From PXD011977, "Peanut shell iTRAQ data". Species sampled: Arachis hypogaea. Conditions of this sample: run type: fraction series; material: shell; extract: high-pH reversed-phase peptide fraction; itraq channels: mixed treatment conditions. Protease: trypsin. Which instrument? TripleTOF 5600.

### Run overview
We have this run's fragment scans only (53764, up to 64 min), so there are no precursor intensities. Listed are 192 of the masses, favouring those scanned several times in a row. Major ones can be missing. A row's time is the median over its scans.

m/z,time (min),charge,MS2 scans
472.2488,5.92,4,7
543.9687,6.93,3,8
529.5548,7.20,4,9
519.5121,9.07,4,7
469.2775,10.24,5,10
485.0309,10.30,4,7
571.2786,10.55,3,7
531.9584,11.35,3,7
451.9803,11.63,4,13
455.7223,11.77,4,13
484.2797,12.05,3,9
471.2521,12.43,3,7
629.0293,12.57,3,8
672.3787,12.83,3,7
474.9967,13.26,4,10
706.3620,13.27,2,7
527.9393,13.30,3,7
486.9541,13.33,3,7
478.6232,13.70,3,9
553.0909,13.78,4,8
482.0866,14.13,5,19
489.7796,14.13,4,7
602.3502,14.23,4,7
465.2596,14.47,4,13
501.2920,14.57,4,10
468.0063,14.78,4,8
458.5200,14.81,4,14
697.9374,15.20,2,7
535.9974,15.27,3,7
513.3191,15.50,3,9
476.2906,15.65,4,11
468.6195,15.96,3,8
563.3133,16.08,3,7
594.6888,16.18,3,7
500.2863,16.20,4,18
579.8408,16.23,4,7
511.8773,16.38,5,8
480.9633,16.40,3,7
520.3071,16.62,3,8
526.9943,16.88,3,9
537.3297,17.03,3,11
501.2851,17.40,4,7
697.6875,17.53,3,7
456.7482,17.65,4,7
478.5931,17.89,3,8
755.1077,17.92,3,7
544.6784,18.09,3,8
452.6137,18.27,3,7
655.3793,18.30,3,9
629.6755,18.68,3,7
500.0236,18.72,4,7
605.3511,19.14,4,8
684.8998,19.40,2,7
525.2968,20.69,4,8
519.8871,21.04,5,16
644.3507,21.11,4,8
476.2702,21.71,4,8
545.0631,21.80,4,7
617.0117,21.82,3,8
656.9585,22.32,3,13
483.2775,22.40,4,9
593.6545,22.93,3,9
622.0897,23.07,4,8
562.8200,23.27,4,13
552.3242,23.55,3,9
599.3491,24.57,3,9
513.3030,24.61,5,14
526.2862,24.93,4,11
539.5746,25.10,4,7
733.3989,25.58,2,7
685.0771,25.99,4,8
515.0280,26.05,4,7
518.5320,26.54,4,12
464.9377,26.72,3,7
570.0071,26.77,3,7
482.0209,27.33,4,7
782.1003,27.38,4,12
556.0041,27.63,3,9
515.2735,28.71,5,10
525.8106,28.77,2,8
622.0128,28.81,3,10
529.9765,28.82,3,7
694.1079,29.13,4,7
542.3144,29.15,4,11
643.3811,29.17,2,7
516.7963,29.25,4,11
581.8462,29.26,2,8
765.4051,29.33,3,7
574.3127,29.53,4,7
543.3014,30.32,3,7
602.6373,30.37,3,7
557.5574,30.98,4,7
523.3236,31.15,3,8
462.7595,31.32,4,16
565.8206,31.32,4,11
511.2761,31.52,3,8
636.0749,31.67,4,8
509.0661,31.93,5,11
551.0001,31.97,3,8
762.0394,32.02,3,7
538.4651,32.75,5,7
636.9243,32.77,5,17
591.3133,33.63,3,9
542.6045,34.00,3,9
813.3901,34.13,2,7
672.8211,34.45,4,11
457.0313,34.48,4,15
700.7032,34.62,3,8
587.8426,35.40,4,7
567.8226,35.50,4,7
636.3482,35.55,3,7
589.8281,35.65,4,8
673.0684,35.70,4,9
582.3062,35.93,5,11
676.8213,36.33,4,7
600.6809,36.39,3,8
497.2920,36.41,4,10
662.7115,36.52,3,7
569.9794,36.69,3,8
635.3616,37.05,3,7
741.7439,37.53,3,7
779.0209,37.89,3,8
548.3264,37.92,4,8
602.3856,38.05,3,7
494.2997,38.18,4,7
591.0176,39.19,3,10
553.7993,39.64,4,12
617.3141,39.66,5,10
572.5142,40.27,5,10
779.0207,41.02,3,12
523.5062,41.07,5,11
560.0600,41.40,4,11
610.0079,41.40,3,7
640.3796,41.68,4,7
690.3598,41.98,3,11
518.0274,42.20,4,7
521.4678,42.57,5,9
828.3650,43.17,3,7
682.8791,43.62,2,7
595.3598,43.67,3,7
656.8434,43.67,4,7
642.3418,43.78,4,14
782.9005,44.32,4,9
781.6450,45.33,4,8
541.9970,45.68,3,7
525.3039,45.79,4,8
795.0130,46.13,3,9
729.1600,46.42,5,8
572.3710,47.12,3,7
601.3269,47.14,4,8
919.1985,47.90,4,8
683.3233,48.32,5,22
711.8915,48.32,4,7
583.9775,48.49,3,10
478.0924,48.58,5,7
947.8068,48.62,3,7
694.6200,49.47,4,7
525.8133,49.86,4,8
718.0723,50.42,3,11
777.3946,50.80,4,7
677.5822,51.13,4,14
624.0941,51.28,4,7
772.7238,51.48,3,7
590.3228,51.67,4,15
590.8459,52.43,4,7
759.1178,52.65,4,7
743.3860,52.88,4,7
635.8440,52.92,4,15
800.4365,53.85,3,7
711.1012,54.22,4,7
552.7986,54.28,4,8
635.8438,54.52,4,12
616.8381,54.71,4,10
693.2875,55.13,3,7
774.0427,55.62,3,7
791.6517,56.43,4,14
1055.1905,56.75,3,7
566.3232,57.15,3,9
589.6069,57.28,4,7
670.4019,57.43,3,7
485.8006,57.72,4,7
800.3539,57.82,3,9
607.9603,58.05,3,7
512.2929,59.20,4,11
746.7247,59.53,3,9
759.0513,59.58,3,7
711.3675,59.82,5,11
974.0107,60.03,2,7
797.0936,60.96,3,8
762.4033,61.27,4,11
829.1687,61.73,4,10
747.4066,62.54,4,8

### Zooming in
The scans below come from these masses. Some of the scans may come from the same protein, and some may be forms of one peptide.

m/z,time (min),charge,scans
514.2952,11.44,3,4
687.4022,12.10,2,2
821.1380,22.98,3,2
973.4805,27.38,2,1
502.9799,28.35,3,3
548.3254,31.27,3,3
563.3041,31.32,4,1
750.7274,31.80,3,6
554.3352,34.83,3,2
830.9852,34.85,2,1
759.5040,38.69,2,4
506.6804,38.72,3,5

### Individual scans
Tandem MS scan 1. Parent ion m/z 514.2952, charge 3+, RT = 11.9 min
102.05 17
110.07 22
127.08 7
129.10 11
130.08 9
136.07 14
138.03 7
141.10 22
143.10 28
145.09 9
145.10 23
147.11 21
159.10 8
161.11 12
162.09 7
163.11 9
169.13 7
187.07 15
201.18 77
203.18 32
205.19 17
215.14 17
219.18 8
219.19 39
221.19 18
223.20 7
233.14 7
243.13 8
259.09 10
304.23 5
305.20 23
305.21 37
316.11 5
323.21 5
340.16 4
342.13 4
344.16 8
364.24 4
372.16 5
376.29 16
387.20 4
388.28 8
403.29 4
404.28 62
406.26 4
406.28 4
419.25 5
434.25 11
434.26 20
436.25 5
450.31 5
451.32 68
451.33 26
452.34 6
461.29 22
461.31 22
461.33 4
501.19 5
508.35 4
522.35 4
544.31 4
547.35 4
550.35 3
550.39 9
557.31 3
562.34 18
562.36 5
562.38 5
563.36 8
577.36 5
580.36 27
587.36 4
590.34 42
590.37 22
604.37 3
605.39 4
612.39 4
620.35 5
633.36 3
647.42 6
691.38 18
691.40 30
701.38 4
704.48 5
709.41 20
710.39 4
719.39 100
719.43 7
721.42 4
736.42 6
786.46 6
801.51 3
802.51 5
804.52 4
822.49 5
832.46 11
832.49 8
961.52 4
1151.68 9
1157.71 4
Proposed sequence: [iTRAQ8plex]-VGEELEEK[iTRAQ8plex]
Posterior probability: 99%
Protein: Starch synthase, chloroplastic/amyloplastic (Ahy_A08g038001, A0A445BSC4)
Annotated peaks: a1 = 376.29; b1 = 404.28; y1 = 451.32; b2 = 461.31; a3 = 562.36; y2 = 580.36; b3 = 590.34; y3-H2O = 691.40; b4-H2O = 701.38; y3 = 709.41; b4 = 719.39; y4 = 822.49; b5 = 832.46; b6 = 961.52

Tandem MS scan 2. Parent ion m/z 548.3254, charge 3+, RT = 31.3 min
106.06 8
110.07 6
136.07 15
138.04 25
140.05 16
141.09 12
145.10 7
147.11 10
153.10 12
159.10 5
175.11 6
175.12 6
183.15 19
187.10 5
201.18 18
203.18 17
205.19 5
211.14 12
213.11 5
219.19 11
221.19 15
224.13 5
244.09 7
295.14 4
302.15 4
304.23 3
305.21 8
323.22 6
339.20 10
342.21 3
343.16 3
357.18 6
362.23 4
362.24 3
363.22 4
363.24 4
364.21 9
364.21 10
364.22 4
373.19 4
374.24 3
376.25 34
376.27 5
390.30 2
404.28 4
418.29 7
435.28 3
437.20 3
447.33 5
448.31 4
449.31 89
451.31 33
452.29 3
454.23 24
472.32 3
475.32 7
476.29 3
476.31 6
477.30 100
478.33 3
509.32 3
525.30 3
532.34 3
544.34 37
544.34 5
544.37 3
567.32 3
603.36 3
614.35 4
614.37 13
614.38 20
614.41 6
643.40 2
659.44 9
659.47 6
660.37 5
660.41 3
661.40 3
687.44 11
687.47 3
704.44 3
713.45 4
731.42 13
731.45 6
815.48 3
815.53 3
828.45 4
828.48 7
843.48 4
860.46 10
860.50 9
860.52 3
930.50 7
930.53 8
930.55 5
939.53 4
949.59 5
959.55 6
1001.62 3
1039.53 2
Proposed sequence: [iTRAQ8plex]-LLQRDYVK[iTRAQ8plex]
Posterior probability: 35%
Could also be: anything else, probability 65%
Protein: Condensin complex subunit 1 C-terminal domain-containing protein (Ahy_A04g020824, A0A445DIM7), if the peptide is right
Annotated peaks: Y immonium = 136.07; tag ion = 305.21; a1 = 390.30; b1 = 418.29; y1 = 451.31; b3 = 659.44; y3 = 713.45; b4 = 815.53; y4 = 828.48; b5 = 930.55

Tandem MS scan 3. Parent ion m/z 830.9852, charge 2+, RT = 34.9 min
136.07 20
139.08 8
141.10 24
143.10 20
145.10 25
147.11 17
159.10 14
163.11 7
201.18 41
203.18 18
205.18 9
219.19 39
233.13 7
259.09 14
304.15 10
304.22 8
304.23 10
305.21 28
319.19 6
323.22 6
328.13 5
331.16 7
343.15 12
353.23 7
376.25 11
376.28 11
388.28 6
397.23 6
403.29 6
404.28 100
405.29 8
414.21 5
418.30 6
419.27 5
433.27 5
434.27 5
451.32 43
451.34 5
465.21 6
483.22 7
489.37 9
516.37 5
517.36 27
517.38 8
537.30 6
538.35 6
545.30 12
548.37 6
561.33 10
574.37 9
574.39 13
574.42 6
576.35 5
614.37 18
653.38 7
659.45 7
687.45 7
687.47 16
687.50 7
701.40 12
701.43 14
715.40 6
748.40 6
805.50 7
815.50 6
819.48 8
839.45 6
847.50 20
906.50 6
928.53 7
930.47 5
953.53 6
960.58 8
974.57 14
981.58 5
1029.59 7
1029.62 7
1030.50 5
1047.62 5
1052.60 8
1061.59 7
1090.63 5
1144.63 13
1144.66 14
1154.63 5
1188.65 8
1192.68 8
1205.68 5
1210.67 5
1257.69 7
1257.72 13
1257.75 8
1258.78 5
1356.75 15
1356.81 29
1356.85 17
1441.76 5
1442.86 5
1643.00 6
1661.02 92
Proposed sequence: [iTRAQ8plex]-VLGLC[Carbamidomethyl]LSYK[iTRAQ8plex]
Posterior probability: 99%
Protein: Cysteine proteinase (Ahy_A07g034559, A0A445CC66)
Annotated peaks: Y immonium = 136.07; tag ion = 305.21; a1 = 376.28; b1 = 404.28; y1 = 451.32; a2 = 489.37; b2 = 517.36; b3 = 574.39; y2 = 614.37; b4 = 687.47; b5 = 847.50; b6 = 960.58; b7-H2O = 1029.59; b7 = 1047.62; y7 = 1144.63; b8-H2O = 1192.68; b8 = 1210.67; y8 = 1257.72

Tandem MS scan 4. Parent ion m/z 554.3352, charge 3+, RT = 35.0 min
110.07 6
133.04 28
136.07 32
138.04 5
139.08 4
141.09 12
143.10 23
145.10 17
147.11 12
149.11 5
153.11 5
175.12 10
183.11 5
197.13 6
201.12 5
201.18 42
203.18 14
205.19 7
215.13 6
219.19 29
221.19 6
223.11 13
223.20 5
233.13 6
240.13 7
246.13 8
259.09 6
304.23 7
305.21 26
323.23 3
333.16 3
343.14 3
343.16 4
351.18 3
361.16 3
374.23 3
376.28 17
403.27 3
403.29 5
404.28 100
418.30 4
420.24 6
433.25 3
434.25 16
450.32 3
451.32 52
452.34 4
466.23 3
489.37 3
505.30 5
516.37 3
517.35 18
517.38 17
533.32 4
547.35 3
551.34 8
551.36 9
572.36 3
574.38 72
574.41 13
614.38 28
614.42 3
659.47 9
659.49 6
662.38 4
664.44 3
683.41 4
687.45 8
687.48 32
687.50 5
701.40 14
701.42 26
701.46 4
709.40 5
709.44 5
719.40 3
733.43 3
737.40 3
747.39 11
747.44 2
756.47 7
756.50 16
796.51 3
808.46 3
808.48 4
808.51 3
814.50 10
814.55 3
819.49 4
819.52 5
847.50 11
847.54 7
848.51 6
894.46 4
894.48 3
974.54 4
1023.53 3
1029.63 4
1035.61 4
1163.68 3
Same neutral mass as scan 3, at another charge and at about the same time. Recurring here: scan 3's b1, b3, b4, b5, y1 and y2.
Proposed sequence: [iTRAQ8plex]-VLGLC[Carbamidomethyl]LSYK[iTRAQ8plex]
Posterior probability: 99%
Protein: Cysteine proteinase (Ahy_A07g034559, A0A445CC66)
Annotated peaks: Y immonium = 136.07; tag ion = 305.21; internal-C[Carbamidomethyl]LS = 361.16; a1 = 376.28; b1 = 404.28; y1 = 451.32; a2 = 489.37; b3 = 574.38; y2 = 614.38; y3-H2O = 683.41; b4 = 687.48; y3 = 701.42; y4 = 814.50; b5 = 847.50; y5 = 974.54

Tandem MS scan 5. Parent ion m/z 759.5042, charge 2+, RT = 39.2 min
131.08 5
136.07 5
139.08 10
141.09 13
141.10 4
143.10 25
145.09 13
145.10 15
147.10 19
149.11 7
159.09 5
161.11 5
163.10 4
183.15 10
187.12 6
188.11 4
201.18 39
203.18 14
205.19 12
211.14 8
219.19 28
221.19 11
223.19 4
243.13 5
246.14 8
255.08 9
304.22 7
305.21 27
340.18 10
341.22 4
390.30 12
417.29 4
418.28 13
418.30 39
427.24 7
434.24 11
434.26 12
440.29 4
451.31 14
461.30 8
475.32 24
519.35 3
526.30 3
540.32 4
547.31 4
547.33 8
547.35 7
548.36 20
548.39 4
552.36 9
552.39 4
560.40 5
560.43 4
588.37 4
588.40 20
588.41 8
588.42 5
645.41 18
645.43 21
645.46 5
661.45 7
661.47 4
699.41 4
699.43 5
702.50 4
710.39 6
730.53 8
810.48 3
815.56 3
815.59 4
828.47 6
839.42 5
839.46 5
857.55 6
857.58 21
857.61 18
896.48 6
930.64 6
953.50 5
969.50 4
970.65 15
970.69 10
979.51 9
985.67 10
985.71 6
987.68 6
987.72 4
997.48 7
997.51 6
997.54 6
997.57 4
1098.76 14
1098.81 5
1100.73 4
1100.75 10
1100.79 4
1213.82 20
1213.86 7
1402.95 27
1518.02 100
Proposed sequence: [iTRAQ8plex]-IGLGLVLK[iTRAQ8plex]P
Posterior probability: 99%
Protein: Uncharacterized protein (Ahy_A04g017726, A0A444ZQ84)
Annotated peaks: internal-GLGL = 341.22; a1 = 390.30; b1 = 418.30; b2 = 475.32; y2 = 548.36; a3 = 560.40; b3 = 588.40; b4 = 645.43; internal-VLK[iTRAQ8plex] = 645.46; y3 = 661.45; b6 = 857.58; y6 = 930.64; b7 = 970.65; y8 = 1100.73; b8 = 1402.95

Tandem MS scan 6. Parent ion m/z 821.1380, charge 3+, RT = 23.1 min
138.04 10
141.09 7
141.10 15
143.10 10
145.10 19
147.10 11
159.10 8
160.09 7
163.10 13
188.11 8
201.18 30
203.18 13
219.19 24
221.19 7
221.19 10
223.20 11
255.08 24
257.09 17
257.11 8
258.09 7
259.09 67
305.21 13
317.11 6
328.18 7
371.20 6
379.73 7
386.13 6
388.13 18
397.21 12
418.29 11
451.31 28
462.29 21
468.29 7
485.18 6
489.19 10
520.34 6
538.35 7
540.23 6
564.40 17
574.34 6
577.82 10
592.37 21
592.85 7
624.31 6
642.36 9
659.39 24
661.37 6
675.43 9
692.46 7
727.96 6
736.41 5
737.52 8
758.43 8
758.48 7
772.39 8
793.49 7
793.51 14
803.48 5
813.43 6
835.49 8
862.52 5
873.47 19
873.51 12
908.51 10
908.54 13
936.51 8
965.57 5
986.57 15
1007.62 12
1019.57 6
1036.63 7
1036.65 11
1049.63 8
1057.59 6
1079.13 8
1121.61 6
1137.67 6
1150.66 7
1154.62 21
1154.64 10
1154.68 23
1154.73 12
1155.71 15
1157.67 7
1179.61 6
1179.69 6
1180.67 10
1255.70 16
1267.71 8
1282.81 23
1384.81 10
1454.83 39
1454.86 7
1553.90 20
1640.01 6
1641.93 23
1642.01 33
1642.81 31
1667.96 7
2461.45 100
Proposed sequence: [iTRAQ8plex]-K[iTRAQ8plex]GELFVGDVN[Deamidated]TQLK[iTRAQ8plex]
Posterior probability: 90%
Could also be: [iTRAQ8plex]-K[iTRAQ8plex]GELFVGDVNTQLK[iTRAQ8plex] via the M+1 peak, probability 10%
Protein: Uncharacterized protein (Ahy_A04g017726, A0A444ZQ84)
Annotated peaks for the leading candidate: y1 = 451.31; b3++ = 462.29; y2 = 564.40; b5++ = 592.37; y3-NH3 = 675.43; y3 = 692.46; b1 = 737.52; y4 = 793.51; y5 = 908.54; y6 = 1007.62; b4 = 1036.65; b6 = 1282.81; b8 = 1454.86; b9 = 1553.90; precursor = 2461.45

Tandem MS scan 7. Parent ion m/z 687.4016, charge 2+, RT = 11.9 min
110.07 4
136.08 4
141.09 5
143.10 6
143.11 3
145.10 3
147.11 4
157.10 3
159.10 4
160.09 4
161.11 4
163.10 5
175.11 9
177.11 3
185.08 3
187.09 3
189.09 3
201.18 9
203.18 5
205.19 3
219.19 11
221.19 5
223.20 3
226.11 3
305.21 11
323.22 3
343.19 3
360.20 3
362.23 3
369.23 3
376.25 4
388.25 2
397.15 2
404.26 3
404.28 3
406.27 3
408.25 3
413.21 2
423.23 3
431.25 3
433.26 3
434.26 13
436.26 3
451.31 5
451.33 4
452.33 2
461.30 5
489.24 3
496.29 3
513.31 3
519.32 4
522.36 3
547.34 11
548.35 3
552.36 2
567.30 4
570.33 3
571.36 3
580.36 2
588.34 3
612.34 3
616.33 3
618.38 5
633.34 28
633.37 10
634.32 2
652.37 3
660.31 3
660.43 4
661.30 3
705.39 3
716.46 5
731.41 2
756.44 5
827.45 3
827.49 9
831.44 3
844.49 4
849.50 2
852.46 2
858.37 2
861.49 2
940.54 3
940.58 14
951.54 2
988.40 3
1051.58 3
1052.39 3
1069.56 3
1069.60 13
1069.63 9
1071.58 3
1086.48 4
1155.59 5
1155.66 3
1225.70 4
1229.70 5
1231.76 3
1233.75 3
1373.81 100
Proposed sequence: [iTRAQ8plex]-EIASVGPAAVR
Posterior probability: 60%
Could also be: anything else, probability 40%
Protein: Enhancer of mRNA-decapping protein 4 WD40 repeat region domain-containing protein (Ahy_B01g051986, A0A445ANH3), if the peptide is right
Annotated peaks: a1 = 406.27; b1 = 434.26; y5-NH3 = 496.29; y5 = 513.31; b2 = 547.34; y6 = 570.33; b3 = 618.38; y7-NH3 = 652.37; y8 = 756.44; b6 = 861.49; y10 = 940.54; precursor = 1373.81

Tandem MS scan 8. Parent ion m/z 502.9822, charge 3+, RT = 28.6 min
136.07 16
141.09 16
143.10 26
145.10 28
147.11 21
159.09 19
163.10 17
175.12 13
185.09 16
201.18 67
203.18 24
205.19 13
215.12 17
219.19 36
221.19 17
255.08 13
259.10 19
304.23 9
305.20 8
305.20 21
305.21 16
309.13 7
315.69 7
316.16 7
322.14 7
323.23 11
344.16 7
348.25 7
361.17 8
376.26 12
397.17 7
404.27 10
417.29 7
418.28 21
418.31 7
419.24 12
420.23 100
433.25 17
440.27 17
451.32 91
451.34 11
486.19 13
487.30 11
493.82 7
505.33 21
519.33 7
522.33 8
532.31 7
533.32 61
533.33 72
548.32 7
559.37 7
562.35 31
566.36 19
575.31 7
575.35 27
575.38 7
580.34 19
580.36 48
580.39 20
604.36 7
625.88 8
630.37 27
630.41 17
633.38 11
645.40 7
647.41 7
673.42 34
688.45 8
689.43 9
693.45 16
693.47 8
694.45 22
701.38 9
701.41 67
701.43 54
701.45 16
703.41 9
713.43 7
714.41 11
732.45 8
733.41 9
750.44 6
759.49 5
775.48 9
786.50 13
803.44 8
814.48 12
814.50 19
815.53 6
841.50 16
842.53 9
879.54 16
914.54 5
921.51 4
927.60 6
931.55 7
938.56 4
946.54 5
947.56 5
Proposed sequence: [iTRAQ8plex]-DLPAILEK[iTRAQ8plex]
Posterior probability: 99%
Protein: Enhancer of mRNA-decapping protein 4 WD40 repeat region domain-containing protein (Ahy_B01g051986, A0A445ANH3)
Annotated peaks: tag ion = 305.21; b1 = 420.23; y1 = 451.32; a2 = 505.33; b2 = 533.32; y2-H2O = 562.35; y2 = 580.36; b3 = 630.37; y3 = 693.45; b4 = 701.41; a5 = 786.50; b5 = 814.50

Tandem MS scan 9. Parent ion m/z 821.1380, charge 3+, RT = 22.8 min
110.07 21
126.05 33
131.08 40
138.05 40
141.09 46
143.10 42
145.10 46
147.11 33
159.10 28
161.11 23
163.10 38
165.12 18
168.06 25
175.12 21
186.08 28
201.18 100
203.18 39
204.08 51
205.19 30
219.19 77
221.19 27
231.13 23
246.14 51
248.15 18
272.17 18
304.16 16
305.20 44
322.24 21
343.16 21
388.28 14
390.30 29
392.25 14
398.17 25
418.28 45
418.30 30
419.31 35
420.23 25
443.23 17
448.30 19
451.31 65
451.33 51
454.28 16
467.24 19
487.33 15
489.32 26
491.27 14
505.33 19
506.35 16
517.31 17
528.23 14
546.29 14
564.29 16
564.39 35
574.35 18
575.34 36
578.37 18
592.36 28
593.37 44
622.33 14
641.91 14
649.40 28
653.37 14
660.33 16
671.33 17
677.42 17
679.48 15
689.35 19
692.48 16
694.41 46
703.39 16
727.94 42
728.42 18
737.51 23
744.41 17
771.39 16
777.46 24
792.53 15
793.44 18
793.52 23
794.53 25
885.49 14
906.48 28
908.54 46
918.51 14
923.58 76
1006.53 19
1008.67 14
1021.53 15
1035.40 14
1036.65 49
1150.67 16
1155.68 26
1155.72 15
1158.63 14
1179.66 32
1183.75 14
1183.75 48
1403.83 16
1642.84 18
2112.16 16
The same precursor as scan 6 and at about the same time. The peaks in common include that scan's b1, b4, y1, y2, y4 and y5.
Proposed sequence: [iTRAQ8plex]-K[iTRAQ8plex]GELFVGDVN[Deamidated]TQLK[iTRAQ8plex]
Posterior probability: 98%
Protein: Uncharacterized protein (Ahy_A04g017726, A0A444ZQ84)
Annotated peaks: y1 = 451.31; y2 = 564.39; b6++ = 641.91; b8++ = 727.94; b1 = 737.51; b9++ = 777.46; y4 = 793.52; b2 = 794.53; b11++ = 885.49; y5 = 908.54; b3 = 923.58; b4 = 1036.65; y8 = 1179.66; b5 = 1183.75

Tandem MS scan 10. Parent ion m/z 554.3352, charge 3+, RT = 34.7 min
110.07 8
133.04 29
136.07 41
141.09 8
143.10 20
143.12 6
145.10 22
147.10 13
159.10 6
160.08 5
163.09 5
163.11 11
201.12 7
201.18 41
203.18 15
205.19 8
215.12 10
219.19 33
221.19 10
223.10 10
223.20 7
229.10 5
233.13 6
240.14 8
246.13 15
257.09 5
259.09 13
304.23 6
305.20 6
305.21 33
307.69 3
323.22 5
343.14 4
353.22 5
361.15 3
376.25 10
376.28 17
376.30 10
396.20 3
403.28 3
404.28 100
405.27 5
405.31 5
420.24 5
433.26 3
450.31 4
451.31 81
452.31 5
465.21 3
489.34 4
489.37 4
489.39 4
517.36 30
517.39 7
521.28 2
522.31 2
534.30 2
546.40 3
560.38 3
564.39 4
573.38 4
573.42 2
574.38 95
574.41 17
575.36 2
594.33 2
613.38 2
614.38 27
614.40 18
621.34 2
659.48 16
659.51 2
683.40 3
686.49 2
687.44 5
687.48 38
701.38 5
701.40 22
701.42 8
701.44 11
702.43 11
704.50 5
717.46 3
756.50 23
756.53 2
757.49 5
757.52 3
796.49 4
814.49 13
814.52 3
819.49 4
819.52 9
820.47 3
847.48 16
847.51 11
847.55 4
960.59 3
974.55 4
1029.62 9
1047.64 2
The same precursor as scan 4 and at about the same time. Recurring here: that scan's b1, b3, b4, b5, y1, y2, y3 and y4.
Proposed sequence: [iTRAQ8plex]-VLGLC[Carbamidomethyl]LSYK[iTRAQ8plex]
Posterior probability: 99%
Protein: Cysteine proteinase (Ahy_A07g034559, A0A445CC66)
Annotated peaks: Y immonium = 136.07; internal-LS = 201.12; tag ion = 305.21; y2++ = 307.69; internal-C[Carbamidomethyl]LS = 361.15; a1 = 376.28; b1 = 404.28; y1 = 451.31; a2 = 489.37; b2 = 517.36; a3 = 546.40; b3 = 574.38; y2 = 614.38; a4 = 659.48; y3-H2O = 683.40; b4 = 687.48; y3 = 701.40; y4-H2O = 796.49; y4 = 814.49; b5 = 847.51; b6 = 960.59; b7-H2O = 1029.62; b7 = 1047.64

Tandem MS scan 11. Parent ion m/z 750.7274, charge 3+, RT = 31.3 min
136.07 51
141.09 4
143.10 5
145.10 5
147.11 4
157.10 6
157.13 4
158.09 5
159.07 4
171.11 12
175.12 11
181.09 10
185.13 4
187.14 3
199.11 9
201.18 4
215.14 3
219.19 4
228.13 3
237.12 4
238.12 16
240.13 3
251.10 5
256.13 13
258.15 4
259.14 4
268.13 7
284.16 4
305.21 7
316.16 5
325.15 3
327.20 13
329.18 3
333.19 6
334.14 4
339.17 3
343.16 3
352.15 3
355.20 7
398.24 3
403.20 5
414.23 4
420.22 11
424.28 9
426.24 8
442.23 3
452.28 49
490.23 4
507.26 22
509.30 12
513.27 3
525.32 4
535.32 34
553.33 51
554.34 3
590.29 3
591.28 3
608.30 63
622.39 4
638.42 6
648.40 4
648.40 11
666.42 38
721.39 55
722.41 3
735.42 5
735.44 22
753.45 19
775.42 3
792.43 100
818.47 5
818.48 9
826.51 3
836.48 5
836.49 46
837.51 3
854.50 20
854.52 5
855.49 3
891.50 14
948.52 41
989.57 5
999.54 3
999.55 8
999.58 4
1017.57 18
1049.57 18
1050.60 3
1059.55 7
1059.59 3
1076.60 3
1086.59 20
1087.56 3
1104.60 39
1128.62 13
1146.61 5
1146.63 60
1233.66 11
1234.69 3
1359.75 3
Proposed sequence: [iTRAQ8plex]-FTISTYSPTGVAITSSGTR
Posterior probability: 99%
Protein: Uncharacterized protein (Ahy_A04g017726, A0A444ZQ84)
Annotated peaks: Y immonium = 136.07; y1-NH3 = 158.09; y1 = 175.12; internal-TI = 215.14; internal-PTG = 256.13; internal-TGV = 258.15; y2-NH3 = 259.14; y3-NH3 = 316.16; internal-TGVA = 329.18; y3 = 333.19; internal-SPTG = 343.16; internal-PTGV = 355.20; y4-NH3 = 403.20; y4 = 420.22; a1 = 424.28; internal-PTGVA = 426.24; b1 = 452.28; y5-NH3 = 490.23; y5 = 507.26; b2-H2O = 535.32; b2 = 553.33; y6-H2O = 590.29; y6-NH3 = 591.28; y6 = 608.30; a3 = 638.42; b3-H2O = 648.40; b3 = 666.42; y7 = 721.39; b4-H2O = 735.44; b4 = 753.45; y8-NH3 = 775.42; y8 = 792.43; a5 = 826.51; b5-H2O = 836.48; b5 = 854.50; y9 = 891.50; y10 = 948.52; a6 = 989.57; b6-H2O = 999.54; b6 = 1017.57; y11 = 1049.57; a7 = 1076.60; b7-H2O = 1086.59; b7 = 1104.60; y12-H2O = 1128.62; y12 = 1146.61; y13 = 1233.66; b10 = 1359.75

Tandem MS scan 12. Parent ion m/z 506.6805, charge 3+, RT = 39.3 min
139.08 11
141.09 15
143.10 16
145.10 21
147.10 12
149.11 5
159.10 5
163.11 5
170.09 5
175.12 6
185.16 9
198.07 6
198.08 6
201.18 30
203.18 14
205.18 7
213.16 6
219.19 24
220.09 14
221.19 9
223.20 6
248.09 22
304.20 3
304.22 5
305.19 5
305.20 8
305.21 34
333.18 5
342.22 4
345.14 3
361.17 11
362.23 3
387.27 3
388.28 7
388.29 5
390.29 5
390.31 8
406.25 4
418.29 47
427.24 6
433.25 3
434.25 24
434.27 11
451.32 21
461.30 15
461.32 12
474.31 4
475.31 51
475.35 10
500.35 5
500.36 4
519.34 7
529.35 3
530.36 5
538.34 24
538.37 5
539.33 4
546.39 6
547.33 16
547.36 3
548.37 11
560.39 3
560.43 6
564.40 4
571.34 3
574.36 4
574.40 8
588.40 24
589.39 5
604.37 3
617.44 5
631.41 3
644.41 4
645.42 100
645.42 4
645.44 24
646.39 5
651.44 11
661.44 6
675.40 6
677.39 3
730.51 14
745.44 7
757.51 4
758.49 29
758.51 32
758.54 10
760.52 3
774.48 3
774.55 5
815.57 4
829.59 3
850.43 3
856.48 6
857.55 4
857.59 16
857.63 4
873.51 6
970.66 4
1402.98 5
The same neutral mass as scan 5, in a different charge state and at about the same time. Recurring here: that scan's b2, b3, b4, b6, b7, b8, y2 and y3.
Proposed sequence: [iTRAQ8plex]-IGLGLVLK[iTRAQ8plex]P
Posterior probability: 99%
Protein: Uncharacterized protein (Ahy_A04g017726, A0A444ZQ84)
Annotated peaks: a1 = 390.31; b1 = 418.29; b2 = 475.31; y2-H2O = 530.36; y2 = 548.37; b3 = 588.40; b4 = 645.42; y3 = 661.44; a5 = 730.51; b5 = 758.51; y4 = 760.52; b6 = 857.59; b7 = 970.66; b8 = 1402.98

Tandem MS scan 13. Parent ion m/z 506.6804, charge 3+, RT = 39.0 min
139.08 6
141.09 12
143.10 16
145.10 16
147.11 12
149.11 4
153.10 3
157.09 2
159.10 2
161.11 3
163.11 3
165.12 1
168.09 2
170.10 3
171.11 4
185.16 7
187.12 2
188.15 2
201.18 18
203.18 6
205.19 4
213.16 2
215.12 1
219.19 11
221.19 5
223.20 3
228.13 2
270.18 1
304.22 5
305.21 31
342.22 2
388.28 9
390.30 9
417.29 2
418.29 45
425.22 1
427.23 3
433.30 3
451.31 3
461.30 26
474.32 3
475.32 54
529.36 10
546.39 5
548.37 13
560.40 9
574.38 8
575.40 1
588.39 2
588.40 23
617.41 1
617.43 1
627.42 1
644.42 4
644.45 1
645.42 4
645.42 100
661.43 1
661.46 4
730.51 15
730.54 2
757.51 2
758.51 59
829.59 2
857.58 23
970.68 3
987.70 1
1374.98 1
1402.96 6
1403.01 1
Same precursor as scan 12 and at about the same time. Recurring here: that scan's b3, b4, b5, b6, b7, b8, y2 and y3.
Proposed sequence: [iTRAQ8plex]-IGLGLVLK[iTRAQ8plex]P
Posterior probability: 99%
Protein: Uncharacterized protein (Ahy_A04g017726, A0A444ZQ84)
Annotated peaks: a1 = 390.30; b1 = 418.29; b2 = 475.32; internal-LK[iTRAQ8plex] = 546.39; y2 = 548.37; a3 = 560.40; b3 = 588.40; a4 = 617.43; b4-H2O = 627.42; y3-NH3 = 644.42; b4 = 645.42; y3 = 661.46; a5 = 730.51; b5 = 758.51; b6 = 857.58; b7 = 970.68; a8 = 1374.98; b8 = 1402.96

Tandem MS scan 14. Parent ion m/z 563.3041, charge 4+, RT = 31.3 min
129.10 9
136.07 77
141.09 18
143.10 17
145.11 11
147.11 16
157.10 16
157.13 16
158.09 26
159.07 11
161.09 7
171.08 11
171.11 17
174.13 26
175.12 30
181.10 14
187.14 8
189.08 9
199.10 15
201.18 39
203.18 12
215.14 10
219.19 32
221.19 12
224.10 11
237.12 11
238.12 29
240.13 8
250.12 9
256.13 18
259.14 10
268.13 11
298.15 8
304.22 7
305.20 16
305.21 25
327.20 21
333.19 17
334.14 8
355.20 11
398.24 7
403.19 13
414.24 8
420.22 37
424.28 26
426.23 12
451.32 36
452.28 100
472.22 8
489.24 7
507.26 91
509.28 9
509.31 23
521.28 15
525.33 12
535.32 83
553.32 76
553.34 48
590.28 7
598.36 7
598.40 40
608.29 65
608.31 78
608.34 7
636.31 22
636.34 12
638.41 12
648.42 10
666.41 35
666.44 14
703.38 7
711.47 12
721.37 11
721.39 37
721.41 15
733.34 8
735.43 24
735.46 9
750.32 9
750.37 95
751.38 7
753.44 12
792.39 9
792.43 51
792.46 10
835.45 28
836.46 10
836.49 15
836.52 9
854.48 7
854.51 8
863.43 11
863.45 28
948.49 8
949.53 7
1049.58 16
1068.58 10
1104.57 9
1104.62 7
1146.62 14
Same neutral mass as scan 11, at another charge and at about the same time. Recurring here: that scan's y1, y3, y4, y5, y6, y7, y8 and y12.
Proposed sequence: [iTRAQ8plex]-FTISTYSPTGVAITSSGTR
Posterior probability: 99%
Protein: Uncharacterized protein (Ahy_A04g017726, A0A444ZQ84)
Annotated peaks: internal-GV-CO = 129.10; Y immonium = 136.07; internal-GV = 157.10; y1-NH3 = 158.09; internal-TG = 159.07; y1 = 175.12; internal-PT-H2O = 181.10; internal-PT = 199.10; internal-TI = 215.14; internal-PTG-H2O = 238.12; internal-PTG = 256.13; y2-NH3 = 259.14; tag ion = 305.21; y3 = 333.19; internal-PTGV = 355.20; y4-NH3 = 403.19; y4 = 420.22; a1 = 424.28; internal-PTGVA = 426.23; b1 = 452.28; y5-H2O = 489.24; y5 = 507.26; a2 = 525.33; b2-H2O = 535.32; b2 = 553.32; y6 = 608.29; y13-H2O++ = 608.31; a3 = 638.41; b3 = 666.41; y7-H2O = 703.38; y7 = 721.39; b4-H2O = 735.43; b4 = 753.44; y8 = 792.43; b5-H2O = 836.49; b5 = 854.48; b7 = 1104.57; y12 = 1146.62

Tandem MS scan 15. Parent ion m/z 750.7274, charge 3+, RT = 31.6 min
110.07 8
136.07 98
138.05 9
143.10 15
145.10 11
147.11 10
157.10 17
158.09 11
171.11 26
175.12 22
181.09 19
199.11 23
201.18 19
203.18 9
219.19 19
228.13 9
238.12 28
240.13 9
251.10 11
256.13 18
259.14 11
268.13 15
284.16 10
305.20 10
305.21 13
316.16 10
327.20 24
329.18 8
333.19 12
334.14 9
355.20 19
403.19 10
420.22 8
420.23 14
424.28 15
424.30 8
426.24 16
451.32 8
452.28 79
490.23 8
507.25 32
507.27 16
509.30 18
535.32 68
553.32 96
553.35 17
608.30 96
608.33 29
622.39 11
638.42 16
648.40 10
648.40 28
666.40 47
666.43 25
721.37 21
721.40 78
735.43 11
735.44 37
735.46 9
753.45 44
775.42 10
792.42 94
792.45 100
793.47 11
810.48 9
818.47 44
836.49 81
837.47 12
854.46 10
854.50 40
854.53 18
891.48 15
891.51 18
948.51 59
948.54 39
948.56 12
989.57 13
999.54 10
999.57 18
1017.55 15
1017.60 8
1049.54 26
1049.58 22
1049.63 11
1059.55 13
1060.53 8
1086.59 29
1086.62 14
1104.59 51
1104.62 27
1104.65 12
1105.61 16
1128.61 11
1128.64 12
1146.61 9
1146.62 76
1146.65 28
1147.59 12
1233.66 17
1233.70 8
Same precursor as scan 11 and at about the same time. Recurring here: scan 11's y4, y5, y6, y8, y9, y10, y12 and y13.
Proposed sequence: [iTRAQ8plex]-FTISTYSPTGVAITSSGTR
Posterior probability: 99%
Protein: Uncharacterized protein (Ahy_A04g017726, A0A444ZQ84)
Annotated peaks: Y immonium = 136.07; internal-GV = 157.10; y1-NH3 = 158.09; internal-VA = 171.11; y1 = 175.12; internal-PT = 199.11; internal-GVA = 228.13; internal-PTG-H2O = 238.12; internal-YS = 251.10; internal-PTG = 256.13; y2-NH3 = 259.14; y3-NH3 = 316.16; internal-TGVA = 329.18; y3 = 333.19; internal-PTGV = 355.20; y4-NH3 = 403.19; y4 = 420.22; a1 = 424.28; internal-PTGVA = 426.24; b1 = 452.28; y5-NH3 = 490.23; y5 = 507.25; b2-H2O = 535.32; b2 = 553.32; y6 = 608.30; y13-H2O++ = 608.33; a3 = 638.42; b3-H2O = 648.40; b3 = 666.40; y7 = 721.37; b4-H2O = 735.44; b4 = 753.45; y8 = 792.42; b5-H2O = 836.49; b5 = 854.50; y9 = 891.48; y10 = 948.51; b6-H2O = 999.54; b6 = 1017.55; y11 = 1049.54; b7-H2O = 1086.59; b7 = 1104.59; y12-H2O = 1128.61; y12 = 1146.61; y13 = 1233.66

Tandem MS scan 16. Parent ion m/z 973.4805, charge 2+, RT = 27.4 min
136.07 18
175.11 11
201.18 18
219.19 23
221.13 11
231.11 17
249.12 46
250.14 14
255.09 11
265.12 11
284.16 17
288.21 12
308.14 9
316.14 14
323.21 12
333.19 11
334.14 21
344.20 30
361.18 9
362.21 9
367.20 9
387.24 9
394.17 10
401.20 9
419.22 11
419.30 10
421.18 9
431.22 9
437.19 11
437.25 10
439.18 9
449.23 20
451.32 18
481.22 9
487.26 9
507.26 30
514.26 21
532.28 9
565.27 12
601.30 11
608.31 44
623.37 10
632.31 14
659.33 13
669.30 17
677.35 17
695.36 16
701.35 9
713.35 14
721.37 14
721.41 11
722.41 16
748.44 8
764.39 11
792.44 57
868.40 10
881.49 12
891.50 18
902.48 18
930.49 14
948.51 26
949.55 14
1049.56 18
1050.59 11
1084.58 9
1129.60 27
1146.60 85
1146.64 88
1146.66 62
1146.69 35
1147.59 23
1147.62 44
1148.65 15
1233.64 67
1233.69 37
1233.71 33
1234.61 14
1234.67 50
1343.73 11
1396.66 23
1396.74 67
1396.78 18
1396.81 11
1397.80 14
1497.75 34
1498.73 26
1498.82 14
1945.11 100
Against scan 11, this peptide measures about 304.21 Da lighter. The peaks in common include scan 11's y5, y6, y7, y9, y10, y11, y12 and y13. Moved by the same mass: scan 11's b2 to 249.12, b3 to 362.21, b6 to 713.35.
Proposed sequence: FTISTYSPTGVAITSSGTR
Posterior probability: 99%
Protein: Uncharacterized protein (Ahy_A04g017726, A0A444ZQ84)
Annotated peaks: a2 = 221.13; b2-H2O = 231.11; b2 = 249.12; y3 = 333.19; b3-H2O = 344.20; b3 = 362.21; y9-H2O++ = 437.25; y5 = 507.26; b5-H2O = 532.28; y6 = 608.31; b6 = 713.35; y7 = 721.37; y9 = 891.50; y10-H2O = 930.49; y10 = 948.51; y11 = 1049.56; y12-NH3 = 1129.60; y12 = 1146.60; y13 = 1233.64; y15 = 1497.75

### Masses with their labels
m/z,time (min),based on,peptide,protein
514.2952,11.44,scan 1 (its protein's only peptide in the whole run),[iTRAQ8plex]-VGEELEEK[iTRAQ8plex],"Starch synthase, chloroplastic/amyloplastic (A0A445BSC4) (rests on one peptide)"
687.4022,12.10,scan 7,[iTRAQ8plex]-EIASVGPAAVR (uncertain),"Enhancer of mRNA-decapping protein 4 WD40 repeat region domain-containing protein (A0A445ANH3), if the peptide is right"
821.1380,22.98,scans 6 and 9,[iTRAQ8plex]-K[iTRAQ8plex]GELFVGDVN[Deamidated]TQLK[iTRAQ8plex],Uncharacterized protein (A0A444ZQ84)
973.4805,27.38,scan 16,FTISTYSPTGVAITSSGTR,Uncharacterized protein (A0A444ZQ84)
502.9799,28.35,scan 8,[iTRAQ8plex]-DLPAILEK[iTRAQ8plex],Enhancer of mRNA-decapping protein 4 WD40 repeat region domain-containing protein (A0A445ANH3)
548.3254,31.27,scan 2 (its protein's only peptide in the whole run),[iTRAQ8plex]-LLQRDYVK[iTRAQ8plex] (only a guess),"Condensin complex subunit 1 C-terminal domain-containing protein (A0A445DIM7), if the peptide is right (rests on one peptide)"
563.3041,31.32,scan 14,[iTRAQ8plex]-FTISTYSPTGVAITSSGTR,Uncharacterized protein (A0A444ZQ84)
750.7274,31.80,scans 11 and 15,[iTRAQ8plex]-FTISTYSPTGVAITSSGTR,Uncharacterized protein (A0A444ZQ84)
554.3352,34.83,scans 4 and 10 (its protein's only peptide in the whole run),[iTRAQ8plex]-VLGLC[Carbamidomethyl]LSYK[iTRAQ8plex],Cysteine proteinase (A0A445CC66) (rests on one peptide)
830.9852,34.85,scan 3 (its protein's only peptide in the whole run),[iTRAQ8plex]-VLGLC[Carbamidomethyl]LSYK[iTRAQ8plex],Cysteine proteinase (A0A445CC66) (rests on one peptide)
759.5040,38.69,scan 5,[iTRAQ8plex]-IGLGLVLK[iTRAQ8plex]P,Uncharacterized protein (A0A444ZQ84)
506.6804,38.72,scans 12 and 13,[iTRAQ8plex]-IGLGLVLK[iTRAQ8plex]P,Uncharacterized protein (A0A444ZQ84)

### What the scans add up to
- Scans 5, 6, 9, 11, 12, 13, 14, 15 and 16: 3 peptides of Uncharacterized protein (Ahy_A04g017726, A0A444ZQ84). These scans cover residues 29-61 and 268-276 of its 276 residues.